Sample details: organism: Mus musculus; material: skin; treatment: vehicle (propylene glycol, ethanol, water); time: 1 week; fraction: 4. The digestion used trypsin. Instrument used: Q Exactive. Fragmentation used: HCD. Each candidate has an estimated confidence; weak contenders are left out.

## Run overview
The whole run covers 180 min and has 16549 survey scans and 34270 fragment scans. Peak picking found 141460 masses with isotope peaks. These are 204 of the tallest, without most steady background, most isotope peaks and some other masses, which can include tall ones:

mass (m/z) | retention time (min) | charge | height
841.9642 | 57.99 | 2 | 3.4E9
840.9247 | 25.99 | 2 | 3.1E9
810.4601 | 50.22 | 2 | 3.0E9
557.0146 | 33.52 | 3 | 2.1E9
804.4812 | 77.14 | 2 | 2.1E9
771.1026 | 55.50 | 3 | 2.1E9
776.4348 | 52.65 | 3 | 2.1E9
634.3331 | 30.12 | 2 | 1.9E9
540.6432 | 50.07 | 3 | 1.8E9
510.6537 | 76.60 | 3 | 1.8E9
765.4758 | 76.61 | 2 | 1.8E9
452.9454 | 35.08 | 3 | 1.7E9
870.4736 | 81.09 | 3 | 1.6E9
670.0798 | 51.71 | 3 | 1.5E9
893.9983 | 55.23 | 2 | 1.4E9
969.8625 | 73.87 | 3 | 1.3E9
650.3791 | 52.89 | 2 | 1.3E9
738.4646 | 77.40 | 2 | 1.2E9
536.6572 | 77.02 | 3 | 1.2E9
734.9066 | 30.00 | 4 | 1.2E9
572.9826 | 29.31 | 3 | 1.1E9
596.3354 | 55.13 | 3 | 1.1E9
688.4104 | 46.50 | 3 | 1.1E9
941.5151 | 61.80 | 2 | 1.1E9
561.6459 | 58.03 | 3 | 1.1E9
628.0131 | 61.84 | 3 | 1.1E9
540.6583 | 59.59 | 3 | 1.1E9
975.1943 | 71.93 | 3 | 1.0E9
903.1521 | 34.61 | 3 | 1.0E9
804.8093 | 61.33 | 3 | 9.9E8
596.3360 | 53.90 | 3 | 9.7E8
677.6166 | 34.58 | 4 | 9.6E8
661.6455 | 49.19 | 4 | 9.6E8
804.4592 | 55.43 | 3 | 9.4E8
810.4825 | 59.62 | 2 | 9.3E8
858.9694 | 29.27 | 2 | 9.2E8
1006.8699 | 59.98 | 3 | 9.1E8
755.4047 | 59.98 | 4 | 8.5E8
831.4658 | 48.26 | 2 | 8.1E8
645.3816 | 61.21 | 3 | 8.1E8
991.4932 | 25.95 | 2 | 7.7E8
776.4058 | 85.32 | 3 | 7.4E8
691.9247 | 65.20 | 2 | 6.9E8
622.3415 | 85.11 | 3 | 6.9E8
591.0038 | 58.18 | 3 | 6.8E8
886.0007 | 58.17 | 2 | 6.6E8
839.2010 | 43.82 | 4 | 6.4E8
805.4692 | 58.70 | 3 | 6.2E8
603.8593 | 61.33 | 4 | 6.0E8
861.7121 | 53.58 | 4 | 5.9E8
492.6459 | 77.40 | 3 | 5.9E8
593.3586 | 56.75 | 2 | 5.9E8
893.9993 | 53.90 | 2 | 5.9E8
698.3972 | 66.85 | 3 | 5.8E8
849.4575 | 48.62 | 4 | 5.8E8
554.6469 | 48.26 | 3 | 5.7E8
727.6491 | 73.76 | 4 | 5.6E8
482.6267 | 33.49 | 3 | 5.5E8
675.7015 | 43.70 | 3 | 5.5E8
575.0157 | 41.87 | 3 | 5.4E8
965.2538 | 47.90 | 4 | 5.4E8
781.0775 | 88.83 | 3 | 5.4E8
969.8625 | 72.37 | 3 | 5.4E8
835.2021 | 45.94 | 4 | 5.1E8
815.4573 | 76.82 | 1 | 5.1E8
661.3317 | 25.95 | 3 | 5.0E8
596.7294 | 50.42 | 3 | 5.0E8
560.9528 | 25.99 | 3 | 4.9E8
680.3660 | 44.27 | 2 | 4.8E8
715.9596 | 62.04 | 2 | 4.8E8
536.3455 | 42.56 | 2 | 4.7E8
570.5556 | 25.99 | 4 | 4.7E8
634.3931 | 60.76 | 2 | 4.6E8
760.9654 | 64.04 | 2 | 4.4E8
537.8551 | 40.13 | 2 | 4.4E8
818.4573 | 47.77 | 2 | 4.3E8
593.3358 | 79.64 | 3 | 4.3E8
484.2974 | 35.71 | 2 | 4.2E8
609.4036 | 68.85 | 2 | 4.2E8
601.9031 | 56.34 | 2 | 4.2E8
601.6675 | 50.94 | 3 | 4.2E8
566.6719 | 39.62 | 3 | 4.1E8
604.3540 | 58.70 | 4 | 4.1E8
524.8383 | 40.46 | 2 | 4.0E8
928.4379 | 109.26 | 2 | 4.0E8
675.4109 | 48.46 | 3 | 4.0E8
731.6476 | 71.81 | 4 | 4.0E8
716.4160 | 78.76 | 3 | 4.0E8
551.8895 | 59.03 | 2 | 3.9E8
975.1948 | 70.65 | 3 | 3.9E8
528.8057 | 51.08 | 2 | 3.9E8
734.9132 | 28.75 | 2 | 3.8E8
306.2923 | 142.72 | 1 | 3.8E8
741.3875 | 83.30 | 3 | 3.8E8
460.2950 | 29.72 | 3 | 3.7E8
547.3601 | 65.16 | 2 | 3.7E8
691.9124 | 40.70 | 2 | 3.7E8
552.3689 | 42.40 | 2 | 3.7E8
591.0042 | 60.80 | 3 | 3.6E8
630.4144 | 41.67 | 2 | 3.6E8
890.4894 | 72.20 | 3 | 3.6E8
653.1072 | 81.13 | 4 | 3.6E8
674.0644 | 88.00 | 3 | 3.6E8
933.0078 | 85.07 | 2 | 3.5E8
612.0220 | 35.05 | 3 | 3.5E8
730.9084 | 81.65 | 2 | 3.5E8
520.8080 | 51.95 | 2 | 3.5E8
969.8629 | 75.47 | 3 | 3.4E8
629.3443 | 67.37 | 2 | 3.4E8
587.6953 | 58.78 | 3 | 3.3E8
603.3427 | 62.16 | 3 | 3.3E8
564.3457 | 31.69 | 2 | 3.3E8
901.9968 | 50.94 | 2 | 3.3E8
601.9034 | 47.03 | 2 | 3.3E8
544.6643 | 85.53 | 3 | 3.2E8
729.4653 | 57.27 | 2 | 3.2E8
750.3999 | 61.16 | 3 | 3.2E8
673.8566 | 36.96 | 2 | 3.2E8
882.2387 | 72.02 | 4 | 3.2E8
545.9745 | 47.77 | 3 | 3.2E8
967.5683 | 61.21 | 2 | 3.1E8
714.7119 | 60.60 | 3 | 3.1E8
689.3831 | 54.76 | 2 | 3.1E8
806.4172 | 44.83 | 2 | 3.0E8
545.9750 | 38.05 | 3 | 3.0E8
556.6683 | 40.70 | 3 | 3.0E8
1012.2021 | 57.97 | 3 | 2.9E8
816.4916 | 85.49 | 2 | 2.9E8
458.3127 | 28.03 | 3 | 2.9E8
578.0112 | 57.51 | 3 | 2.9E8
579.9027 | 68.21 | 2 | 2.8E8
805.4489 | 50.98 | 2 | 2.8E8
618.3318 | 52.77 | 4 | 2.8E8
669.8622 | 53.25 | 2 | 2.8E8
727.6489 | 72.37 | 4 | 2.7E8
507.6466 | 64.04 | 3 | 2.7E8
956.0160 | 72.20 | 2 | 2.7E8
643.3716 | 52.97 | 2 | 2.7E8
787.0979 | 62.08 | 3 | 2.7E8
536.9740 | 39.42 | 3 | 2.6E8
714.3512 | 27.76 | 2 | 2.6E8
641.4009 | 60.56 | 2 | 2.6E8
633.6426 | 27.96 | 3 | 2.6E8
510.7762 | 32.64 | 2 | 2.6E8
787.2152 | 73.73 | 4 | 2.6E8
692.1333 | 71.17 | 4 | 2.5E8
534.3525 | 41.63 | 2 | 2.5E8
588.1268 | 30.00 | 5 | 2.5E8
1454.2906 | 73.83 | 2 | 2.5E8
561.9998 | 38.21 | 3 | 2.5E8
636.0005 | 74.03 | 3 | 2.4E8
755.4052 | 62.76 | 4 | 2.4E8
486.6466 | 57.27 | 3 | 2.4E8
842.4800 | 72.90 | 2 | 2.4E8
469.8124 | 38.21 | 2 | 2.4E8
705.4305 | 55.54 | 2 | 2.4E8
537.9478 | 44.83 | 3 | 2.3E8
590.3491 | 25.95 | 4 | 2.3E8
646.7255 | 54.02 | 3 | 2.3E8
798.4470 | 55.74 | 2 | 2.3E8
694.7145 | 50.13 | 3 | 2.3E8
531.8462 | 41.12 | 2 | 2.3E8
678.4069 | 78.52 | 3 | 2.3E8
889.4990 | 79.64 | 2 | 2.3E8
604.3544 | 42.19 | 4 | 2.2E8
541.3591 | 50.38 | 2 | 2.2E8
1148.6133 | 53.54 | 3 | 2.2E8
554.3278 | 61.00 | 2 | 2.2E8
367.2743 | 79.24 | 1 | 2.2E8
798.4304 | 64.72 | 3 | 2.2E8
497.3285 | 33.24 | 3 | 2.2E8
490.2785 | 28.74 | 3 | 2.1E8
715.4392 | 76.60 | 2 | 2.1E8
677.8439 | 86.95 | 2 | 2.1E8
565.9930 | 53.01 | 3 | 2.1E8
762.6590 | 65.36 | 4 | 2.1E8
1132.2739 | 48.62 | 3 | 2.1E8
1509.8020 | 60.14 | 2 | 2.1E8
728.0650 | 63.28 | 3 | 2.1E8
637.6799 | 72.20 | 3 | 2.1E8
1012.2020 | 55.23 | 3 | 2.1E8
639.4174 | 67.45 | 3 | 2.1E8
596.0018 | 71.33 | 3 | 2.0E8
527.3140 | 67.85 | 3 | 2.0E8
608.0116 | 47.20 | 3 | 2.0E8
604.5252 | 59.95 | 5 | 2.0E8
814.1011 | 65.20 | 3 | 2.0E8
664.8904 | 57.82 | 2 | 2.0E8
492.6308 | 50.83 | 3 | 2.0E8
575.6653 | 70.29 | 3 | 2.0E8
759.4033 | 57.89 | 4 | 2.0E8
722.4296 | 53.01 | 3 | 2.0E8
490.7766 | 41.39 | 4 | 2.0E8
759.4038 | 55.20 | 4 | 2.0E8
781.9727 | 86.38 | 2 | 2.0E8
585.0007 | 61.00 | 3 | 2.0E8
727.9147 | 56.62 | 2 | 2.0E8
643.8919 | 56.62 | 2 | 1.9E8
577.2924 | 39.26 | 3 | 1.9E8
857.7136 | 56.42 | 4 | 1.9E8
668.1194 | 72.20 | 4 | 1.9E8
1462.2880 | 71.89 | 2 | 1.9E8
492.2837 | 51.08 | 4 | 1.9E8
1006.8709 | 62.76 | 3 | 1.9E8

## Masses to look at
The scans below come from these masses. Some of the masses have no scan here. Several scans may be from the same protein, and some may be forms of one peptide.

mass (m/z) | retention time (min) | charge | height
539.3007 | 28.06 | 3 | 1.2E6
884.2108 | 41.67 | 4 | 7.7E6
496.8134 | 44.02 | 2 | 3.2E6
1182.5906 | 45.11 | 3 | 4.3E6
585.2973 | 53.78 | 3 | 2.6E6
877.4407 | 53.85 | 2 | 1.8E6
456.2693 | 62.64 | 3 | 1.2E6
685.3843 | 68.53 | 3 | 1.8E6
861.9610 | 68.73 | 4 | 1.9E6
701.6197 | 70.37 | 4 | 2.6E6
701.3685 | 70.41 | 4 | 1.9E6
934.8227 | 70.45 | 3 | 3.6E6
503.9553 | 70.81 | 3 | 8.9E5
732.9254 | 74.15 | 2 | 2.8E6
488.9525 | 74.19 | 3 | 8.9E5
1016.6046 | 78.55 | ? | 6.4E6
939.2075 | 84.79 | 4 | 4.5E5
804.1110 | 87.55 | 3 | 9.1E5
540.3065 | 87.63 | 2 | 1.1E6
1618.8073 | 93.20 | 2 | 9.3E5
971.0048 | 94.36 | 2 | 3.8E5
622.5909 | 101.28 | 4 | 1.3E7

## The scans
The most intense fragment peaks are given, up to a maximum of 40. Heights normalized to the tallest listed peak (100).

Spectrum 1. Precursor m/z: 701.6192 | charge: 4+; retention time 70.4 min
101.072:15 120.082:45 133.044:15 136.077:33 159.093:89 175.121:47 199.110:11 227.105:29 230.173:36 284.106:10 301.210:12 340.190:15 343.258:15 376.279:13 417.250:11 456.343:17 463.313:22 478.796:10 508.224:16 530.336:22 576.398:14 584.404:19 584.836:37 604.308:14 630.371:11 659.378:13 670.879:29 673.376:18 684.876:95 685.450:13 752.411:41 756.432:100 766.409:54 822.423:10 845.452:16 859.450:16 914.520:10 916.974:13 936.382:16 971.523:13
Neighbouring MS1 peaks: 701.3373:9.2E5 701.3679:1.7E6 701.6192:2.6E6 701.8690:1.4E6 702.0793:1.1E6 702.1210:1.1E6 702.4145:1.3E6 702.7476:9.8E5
Interpreted peaks:
ion	m/z
imm(Q)	101.07
imm(Y)	136.08
imm(W)	159.09
y1	175.12
internal PE-CO	199.11
internal PE	227.11
cleaved tag	230.17
b1	301.21
internal PEI	340.19
y3	417.25
b7^2+	478.80
y4	530.34
b9^2+	584.84
b4	630.37
y5	659.38
b11^2+	684.88
y6	756.43
b12^2+	766.41
b13^2+	859.45
y8	971.52
Peptide matches:
1. [TMT6plex]-AVTELGRPDAEYWNSQPEILER selected as M+1, good

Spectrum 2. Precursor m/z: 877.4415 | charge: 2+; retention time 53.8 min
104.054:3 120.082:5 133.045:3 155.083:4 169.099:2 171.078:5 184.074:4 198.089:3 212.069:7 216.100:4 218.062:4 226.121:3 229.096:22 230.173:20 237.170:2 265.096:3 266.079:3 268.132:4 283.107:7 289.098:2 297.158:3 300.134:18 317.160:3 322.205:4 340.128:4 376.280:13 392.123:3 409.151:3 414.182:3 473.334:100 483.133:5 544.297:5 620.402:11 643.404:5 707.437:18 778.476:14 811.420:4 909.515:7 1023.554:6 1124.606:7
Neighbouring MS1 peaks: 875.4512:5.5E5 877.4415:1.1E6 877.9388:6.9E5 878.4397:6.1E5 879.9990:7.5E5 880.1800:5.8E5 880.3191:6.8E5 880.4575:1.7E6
Interpreted peaks:
ion	m/z
imm(M)	104.05
imm(F)	120.08
imm(C(cam))	133.05
internal TN-H2O	198.09
b2-NH3	212.07
internal TN	216.10
internal C[Carbamidomethyl]G	218.06
b2	229.10
cleaved tag	230.17
b3-NH3	283.11
internal AC[Carbamidomethyl]G	289.10
b3	300.13
y1	376.28
y2	473.33
y3	620.40
y4	707.44
y5	778.48
y13-H2O^2+	811.42
y6	909.52
y7	1023.55
y8	1124.61
Peptide matches:
1. NNAC[Carbamidomethyl]GITNMASFPK[TMT6plex], firm

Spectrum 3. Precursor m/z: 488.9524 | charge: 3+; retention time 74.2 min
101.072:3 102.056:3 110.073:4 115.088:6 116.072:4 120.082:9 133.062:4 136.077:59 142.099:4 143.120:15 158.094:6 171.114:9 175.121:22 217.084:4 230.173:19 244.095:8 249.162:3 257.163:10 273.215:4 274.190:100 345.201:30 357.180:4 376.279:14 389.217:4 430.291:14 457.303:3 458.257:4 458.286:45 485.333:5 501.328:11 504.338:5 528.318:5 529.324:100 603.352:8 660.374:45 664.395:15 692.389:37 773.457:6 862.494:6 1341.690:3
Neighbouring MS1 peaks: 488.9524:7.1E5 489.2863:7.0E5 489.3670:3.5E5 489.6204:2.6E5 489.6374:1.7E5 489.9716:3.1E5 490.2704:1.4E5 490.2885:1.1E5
Interpreted peaks:
ion	m/z
imm(Y)	136.08
internal LG-CO	143.12
y1-NH3	158.09
internal LG	171.11
y1	175.12
internal TD	217.08
cleaved tag	230.17
y2-NH3	257.16
y2	274.19
b1	345.20
y3	389.22
a2	430.29
b2	458.29
a3	501.33
b3	529.32
y5	603.35
y6	660.37
a4	664.40
b4	692.39
y7	773.46
b6	862.49
Peptide matches:
1. [TMT6plex]-DIAYLGITDVR, firm

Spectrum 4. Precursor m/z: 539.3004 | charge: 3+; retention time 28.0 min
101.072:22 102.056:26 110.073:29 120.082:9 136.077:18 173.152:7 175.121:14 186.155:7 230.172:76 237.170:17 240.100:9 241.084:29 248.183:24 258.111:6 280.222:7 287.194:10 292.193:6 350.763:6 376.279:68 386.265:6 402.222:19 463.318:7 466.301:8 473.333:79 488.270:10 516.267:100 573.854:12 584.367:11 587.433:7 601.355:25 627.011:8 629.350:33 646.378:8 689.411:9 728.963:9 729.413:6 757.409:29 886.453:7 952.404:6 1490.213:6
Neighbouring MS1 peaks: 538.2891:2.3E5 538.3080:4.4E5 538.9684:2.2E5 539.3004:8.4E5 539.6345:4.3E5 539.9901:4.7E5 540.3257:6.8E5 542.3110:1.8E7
Interpreted peaks:
ion	m/z
imm(Q)	101.07
imm(E)	102.06
cleaved tag	230.17
y2^2+	237.17
internal QE-H2O	240.10
internal QE	258.11
b1	287.19
y1	376.28
b2	402.22
y2	473.33
a3	488.27
b3	516.27
y3-NH3	584.37
a4	601.36
b4	629.35
a5	729.41
b5	757.41
b6	886.45
Peptide matches:
1. [TMT6plex]-GDNLQEEQPK[TMT6plex], firm

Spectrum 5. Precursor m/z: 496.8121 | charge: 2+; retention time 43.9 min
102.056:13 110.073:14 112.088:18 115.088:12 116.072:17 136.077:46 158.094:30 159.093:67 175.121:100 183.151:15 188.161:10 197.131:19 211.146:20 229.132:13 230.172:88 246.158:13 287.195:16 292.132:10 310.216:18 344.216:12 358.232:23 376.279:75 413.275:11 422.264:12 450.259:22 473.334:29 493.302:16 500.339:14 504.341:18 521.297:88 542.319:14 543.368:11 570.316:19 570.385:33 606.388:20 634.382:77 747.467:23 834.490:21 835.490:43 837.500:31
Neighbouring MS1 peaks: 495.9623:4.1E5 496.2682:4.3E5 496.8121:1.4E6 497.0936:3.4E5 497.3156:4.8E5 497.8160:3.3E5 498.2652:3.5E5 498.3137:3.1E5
Interpreted peaks:
ion	m/z
imm(R-NH3)	112.09
imm(Y)	136.08
y1-NH3	158.09
y1	175.12
y2-NH3	229.13
cleaved tag	230.17
y2	246.16
b1	287.20
a2	422.26
b2	450.26
a3	493.30
b3	521.30
y5	543.37
a4	606.39
b4	634.38
b5	747.47
Peptide matches:
1. [TMT6plex]-GYALLAR, firm

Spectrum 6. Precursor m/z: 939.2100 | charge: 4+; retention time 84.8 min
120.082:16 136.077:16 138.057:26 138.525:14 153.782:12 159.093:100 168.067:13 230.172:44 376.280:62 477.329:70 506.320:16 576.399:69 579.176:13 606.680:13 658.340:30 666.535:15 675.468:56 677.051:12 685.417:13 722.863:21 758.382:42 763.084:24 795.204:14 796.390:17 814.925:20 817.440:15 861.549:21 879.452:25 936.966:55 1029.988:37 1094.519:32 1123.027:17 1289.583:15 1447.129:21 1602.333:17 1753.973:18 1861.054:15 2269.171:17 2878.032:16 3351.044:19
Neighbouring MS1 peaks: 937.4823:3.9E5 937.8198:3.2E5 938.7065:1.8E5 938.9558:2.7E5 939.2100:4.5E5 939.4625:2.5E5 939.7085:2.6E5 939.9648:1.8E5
Interpreted peaks:
ion	m/z
imm(F)	120.08
imm(W)	159.09
cleaved tag	230.17
y1	376.28
y2	477.33
y3	576.40
b10^2+	658.34
y4	675.47
b11^2+	722.86
b12^2+	758.38
b13^2+	814.93
y5	861.55
b14^2+	879.45
b15^2+	936.97
b17^2+	1029.99
b18^2+	1094.52
b19^2+	1123.03
Peptide matches:
1. [TMT6plex]-MGPFVERGPDEAIEDGEEGSEDDAEWVVTK[TMT6plex] selected as M+2, good

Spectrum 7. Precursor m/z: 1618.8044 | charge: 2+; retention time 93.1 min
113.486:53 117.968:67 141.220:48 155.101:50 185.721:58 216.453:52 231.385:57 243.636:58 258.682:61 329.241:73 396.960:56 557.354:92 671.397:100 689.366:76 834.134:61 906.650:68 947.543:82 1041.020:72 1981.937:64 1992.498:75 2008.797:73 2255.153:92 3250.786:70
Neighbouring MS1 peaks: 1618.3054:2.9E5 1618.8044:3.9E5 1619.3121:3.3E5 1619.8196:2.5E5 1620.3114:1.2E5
Interpreted peaks:
ion	m/z
b1	329.24
b3	557.35
b4	671.40
y6	689.37
b6	947.54
Peptide matches:
1. [TMT6plex]-VLDNYLTSPLPEEVDETSAEDEGISQR selected as M+1, tentative

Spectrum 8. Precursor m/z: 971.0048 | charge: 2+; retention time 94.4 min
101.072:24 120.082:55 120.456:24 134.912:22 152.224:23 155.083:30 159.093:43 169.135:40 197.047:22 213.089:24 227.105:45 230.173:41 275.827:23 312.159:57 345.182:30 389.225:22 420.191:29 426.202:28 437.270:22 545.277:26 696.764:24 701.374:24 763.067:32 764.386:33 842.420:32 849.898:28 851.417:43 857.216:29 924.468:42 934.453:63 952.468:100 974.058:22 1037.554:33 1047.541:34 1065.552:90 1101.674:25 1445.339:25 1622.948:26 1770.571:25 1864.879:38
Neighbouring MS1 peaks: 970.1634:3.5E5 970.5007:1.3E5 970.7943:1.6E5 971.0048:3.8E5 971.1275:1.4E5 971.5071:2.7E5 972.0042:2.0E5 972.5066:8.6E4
Interpreted peaks:
ion	m/z
imm(F)	120.08
b6	764.39
b7	851.42
a8	924.47
b8-H2O	934.45
b8	952.47
a9	1037.55
b9-H2O	1047.54
b9	1065.55
Peptide matches:
1. [TMT6plex]-SGMTTGSTLPVDGGFLAT, tentative

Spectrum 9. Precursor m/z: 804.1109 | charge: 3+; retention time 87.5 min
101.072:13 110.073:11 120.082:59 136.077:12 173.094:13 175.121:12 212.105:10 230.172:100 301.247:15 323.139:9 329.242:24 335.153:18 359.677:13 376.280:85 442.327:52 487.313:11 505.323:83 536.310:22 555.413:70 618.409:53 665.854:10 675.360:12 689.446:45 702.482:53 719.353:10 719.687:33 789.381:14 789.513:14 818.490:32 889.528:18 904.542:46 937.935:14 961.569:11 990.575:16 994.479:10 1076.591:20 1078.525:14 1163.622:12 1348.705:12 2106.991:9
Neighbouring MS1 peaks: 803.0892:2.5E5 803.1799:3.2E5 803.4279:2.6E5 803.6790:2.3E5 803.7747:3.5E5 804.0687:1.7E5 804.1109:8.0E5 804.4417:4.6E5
Interpreted peaks: nothing assigned
Peptide matches: no confident match

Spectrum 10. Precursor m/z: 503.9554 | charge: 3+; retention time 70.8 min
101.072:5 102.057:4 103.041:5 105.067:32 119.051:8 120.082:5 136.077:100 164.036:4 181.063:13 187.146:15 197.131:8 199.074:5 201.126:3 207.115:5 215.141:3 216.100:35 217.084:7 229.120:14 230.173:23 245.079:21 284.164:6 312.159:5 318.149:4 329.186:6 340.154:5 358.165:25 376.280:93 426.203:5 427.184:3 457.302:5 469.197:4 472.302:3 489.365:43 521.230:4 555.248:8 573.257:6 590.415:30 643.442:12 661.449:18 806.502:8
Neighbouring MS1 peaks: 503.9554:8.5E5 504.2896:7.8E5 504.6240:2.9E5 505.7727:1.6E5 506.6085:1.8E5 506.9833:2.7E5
Interpreted peaks:
ion	m/z
imm(Q)	101.07
imm(E)	102.06
imm(Y)	136.08
internal TI-CO	187.15
internal TI-H2O	197.13
b2-NH3	199.07
internal ID-CO	201.13
internal TI	215.14
b2	216.10
internal DE-CO	217.08
internal ID	229.12
cleaved tag	230.17
internal DE	245.08
b3-NH3	312.16
b3	329.19
internal IDE-H2O	340.15
internal IDE	358.17
y1	376.28
b4-H2O	426.20
b4-NH3	427.18
y2	489.37
internal DELY	521.23
b5-H2O	555.25
b5	573.26
y3	590.42
y4-H2O	643.44
y4	661.45
y5-H2O	806.50
Peptide matches:
1. SQIDELYATIK[TMT6plex], firm

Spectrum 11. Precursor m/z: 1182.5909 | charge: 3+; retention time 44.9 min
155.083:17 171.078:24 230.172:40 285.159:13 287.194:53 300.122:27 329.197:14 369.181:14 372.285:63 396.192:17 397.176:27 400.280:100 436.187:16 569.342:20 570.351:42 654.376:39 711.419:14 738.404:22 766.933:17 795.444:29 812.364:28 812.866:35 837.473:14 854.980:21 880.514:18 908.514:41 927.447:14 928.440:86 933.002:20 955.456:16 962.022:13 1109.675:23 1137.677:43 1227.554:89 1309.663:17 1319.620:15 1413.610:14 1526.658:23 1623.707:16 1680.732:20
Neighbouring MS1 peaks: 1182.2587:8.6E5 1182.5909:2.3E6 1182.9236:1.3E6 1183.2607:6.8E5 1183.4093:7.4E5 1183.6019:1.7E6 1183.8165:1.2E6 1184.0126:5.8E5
Interpreted peaks: nothing assigned
Peptide matches: no reliable match

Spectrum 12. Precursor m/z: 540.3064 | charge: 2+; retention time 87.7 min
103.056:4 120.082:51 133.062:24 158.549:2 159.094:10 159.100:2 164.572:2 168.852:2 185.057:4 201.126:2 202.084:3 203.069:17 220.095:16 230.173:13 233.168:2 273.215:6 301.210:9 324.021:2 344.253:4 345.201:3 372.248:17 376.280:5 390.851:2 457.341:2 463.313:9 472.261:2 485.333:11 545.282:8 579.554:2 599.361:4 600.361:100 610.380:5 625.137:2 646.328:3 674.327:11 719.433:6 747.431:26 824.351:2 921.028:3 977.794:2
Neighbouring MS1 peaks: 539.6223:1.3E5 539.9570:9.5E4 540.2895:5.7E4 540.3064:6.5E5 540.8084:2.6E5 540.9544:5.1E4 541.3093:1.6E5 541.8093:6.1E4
Interpreted peaks:
ion	m/z
imm(F)	120.08
y1	133.06
internal LS	201.13
y2-H2O	202.08
y2-NH3	203.07
y2	220.10
cleaved tag	230.17
a1	273.22
b1	301.21
a2	344.25
b2	372.25
a3	457.34
b3	485.33
b4	600.36
a5	719.43
b5	747.43
Peptide matches:
1. [TMT6plex]-AAIDFLSN, firm

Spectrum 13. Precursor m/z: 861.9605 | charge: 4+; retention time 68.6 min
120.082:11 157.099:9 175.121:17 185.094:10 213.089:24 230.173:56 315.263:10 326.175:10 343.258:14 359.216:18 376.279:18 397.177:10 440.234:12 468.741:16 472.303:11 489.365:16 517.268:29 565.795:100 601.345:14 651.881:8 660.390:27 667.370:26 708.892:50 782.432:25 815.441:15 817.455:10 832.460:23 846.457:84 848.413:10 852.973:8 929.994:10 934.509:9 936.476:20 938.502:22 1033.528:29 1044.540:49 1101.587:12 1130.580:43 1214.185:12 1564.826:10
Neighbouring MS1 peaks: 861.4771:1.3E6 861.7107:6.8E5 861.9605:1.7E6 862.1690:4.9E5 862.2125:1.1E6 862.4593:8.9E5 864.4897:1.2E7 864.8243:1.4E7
Interpreted peaks:
ion	m/z
imm(F)	120.08
internal PS-CO	157.10
y1	175.12
internal PS	185.09
internal PD	213.09
cleaved tag	230.17
internal PDL	326.18
b1	359.22
internal PSPD	397.18
y8^2+	468.74
b2	472.30
y9^2+	517.27
y10^2+	565.80
b3	601.35
y5	667.37
b8^2+	708.89
b9^2+	782.43
b5	815.44
b10^2+	846.46
b12-NH3^2+	929.99
y8	936.48
b12^2+	938.50
y9	1033.53
b14^2+	1044.54
y10	1130.58
Peptide matches:
1. [TMT6plex]-EIEVDEK[TMT6plex]DFQPSPDLIPPGPDVQHQR selected as M+1, firm

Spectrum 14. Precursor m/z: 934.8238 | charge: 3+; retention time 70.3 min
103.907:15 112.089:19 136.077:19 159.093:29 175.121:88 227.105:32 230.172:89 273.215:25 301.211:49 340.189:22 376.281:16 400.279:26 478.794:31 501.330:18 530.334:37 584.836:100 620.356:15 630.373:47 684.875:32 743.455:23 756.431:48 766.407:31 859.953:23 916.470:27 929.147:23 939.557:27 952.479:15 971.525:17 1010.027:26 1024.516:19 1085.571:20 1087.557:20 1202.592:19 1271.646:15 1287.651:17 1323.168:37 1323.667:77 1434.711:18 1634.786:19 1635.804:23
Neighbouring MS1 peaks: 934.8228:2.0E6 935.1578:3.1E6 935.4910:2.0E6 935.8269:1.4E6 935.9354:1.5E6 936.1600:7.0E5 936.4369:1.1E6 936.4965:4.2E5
Interpreted peaks:
ion	m/z
imm(R-NH3)	112.09
imm(Y)	136.08
imm(W)	159.09
y1	175.12
internal PE	227.11
cleaved tag	230.17
a1	273.22
b1	301.21
internal PEI	340.19
b2	400.28
b7^2+	478.79
b3	501.33
y4	530.33
b9^2+	584.84
b10^2+	620.36
b4	630.37
b11^2+	684.88
b5	743.46
y6	756.43
b12^2+	766.41
b14^2+	916.47
p-NH3^3+	929.15
b7-NH3	939.56
y8	971.53
y9	1085.57
y10	1271.65
y11	1434.71
y13	1634.79
Peptide matches:
1. [TMT6plex]-AVTELGRPDAEYWNSQPEILER, firm

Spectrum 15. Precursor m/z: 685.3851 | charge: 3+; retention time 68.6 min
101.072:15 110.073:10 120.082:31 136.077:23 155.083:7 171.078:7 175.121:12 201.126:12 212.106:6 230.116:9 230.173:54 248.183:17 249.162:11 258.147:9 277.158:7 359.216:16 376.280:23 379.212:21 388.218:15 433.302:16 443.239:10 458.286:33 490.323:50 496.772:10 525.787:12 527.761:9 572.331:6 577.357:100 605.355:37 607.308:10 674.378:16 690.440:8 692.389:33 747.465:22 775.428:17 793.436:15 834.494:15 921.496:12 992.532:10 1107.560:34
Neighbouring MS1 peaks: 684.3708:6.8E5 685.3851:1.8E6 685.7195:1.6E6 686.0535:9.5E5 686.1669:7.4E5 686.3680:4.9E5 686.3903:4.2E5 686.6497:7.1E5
Interpreted peaks:
ion	m/z
imm(Q)	101.07
imm(F)	120.08
internal LS	201.13
internal TQ-H2O	212.11
internal TQ	230.12
cleaved tag	230.17
internal LSG	258.15
b1	359.22
y1	376.28
y2	433.30
b2	458.29
y3	490.32
y4	577.36
b3	605.36
b4-H2O	674.38
y5	690.44
b4	692.39
y6	747.47
b5-H2O	775.43
b5	793.44
y7	834.49
b6	921.50
b7	992.53
b8	1107.56
Peptide matches:
1. [TMT6plex]-EVFSTQADLSGISGGK[TMT6plex], firm

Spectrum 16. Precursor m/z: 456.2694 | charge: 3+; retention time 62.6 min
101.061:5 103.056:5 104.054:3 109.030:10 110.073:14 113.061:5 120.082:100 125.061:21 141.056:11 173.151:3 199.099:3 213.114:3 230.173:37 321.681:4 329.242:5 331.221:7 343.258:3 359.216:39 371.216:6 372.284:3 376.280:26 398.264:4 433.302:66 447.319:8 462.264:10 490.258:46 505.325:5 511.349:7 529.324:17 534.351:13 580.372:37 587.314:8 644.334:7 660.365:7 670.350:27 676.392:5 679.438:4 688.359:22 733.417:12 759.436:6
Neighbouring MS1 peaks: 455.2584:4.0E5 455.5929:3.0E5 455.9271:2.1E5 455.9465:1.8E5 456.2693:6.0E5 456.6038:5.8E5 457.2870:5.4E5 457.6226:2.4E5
Interpreted peaks:
ion	m/z
imm(M)	104.05
imm(F)	120.08
cleaved tag	230.17
a1	331.22
b1	359.22
y1	376.28
y2	433.30
a2	462.26
b2	490.26
y3	580.37
b3	587.31
a4	660.37
b4-H2O	670.35
y4	679.44
b4	688.36
Peptide matches:
1. [TMT6plex]-EMPTVFGK[TMT6plex], firm

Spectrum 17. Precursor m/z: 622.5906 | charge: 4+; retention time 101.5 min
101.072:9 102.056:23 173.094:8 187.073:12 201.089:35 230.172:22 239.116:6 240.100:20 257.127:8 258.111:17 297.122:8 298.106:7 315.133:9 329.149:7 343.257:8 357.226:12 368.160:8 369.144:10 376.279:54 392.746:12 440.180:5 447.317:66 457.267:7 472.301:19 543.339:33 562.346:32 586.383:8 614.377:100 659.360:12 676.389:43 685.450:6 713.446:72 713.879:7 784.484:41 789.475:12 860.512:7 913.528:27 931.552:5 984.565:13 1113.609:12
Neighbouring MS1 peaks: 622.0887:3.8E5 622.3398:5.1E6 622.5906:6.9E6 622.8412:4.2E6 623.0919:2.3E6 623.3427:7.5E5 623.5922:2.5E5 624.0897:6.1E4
Interpreted peaks: nothing assigned
Peptide matches: no reliable match

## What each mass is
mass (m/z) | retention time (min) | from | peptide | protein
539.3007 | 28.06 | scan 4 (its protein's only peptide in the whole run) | [TMT6plex]-GDNLQEEQPK[TMT6plex] | Xirp1 (rests on one peptide)
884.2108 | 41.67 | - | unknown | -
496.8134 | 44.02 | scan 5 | [TMT6plex]-GYALLAR | Ctsk
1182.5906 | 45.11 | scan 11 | unknown | -
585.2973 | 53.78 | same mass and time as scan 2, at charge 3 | NNAC[Carbamidomethyl]GITNMASFPK[TMT6plex] | Ctsk
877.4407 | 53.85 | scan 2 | NNAC[Carbamidomethyl]GITNMASFPK[TMT6plex] | Ctsk
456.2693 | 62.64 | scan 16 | [TMT6plex]-EMPTVFGK[TMT6plex] | Ehd2
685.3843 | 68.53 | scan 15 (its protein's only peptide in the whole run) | [TMT6plex]-EVFSTQADLSGISGGK[TMT6plex] | Serpina3j (rests on one peptide)
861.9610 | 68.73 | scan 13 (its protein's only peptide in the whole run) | [TMT6plex]-EIEVDEK[TMT6plex]DFQPSPDLIPPGPDVQHQR selected as M+1 | Xirp1 (rests on one peptide)
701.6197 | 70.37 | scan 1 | [TMT6plex]-AVTELGRPDAEYWNSQPEILER selected as M+1 | H2-Ab1
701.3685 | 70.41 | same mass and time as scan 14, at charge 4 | [TMT6plex]-AVTELGRPDAEYWNSQPEILER | H2-Ab1
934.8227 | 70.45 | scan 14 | [TMT6plex]-AVTELGRPDAEYWNSQPEILER | H2-Ab1
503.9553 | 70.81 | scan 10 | SQIDELYATIK[TMT6plex] | Acsl1
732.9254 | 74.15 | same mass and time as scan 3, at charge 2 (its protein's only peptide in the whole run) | [TMT6plex]-DIAYLGITDVR | Mbl2 (rests on one peptide)
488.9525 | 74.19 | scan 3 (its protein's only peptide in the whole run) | [TMT6plex]-DIAYLGITDVR | Mbl2 (rests on one peptide)
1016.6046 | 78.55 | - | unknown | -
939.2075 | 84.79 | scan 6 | [TMT6plex]-MGPFVERGPDEAIEDGEEGSEDDAEWVVTK[TMT6plex] selected as M+2 | Ehd2
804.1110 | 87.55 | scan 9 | unknown | -
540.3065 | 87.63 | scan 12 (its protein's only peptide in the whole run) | [TMT6plex]-AAIDFLSN | Hspa12b (rests on one peptide)
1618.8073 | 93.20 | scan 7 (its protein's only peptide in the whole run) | [TMT6plex]-VLDNYLTSPLPEEVDETSAEDEGISQR selected as M+1 (uncertain) | Clic1, if the peptide is right (rests on one peptide)
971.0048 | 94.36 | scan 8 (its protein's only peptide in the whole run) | [TMT6plex]-SGMTTGSTLPVDGGFLAT (uncertain) | Dcxr, if the peptide is right (rests on one peptide)
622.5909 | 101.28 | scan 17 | unknown | -

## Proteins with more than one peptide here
- Scans 2 and 5: 2 peptides of Cathepsin K (Ctsk, P55097, Mus musculus). These scans cover residues 306-312 and 315-328 of its 329 residues.
- Scans 4 and 13: 2 peptides of Xin actin-binding repeat-containing protein 1 (Xirp1, O70373, Mus musculus). These scans cover residues 321-346 and 751-760 of its 1129 residues.
- Scans 6 and 16: 2 peptides of EH domain-containing protein 2 (Ehd2, Q8BH64, Mus musculus). These scans cover residues 317-324 and 419-448 of its 543 residues.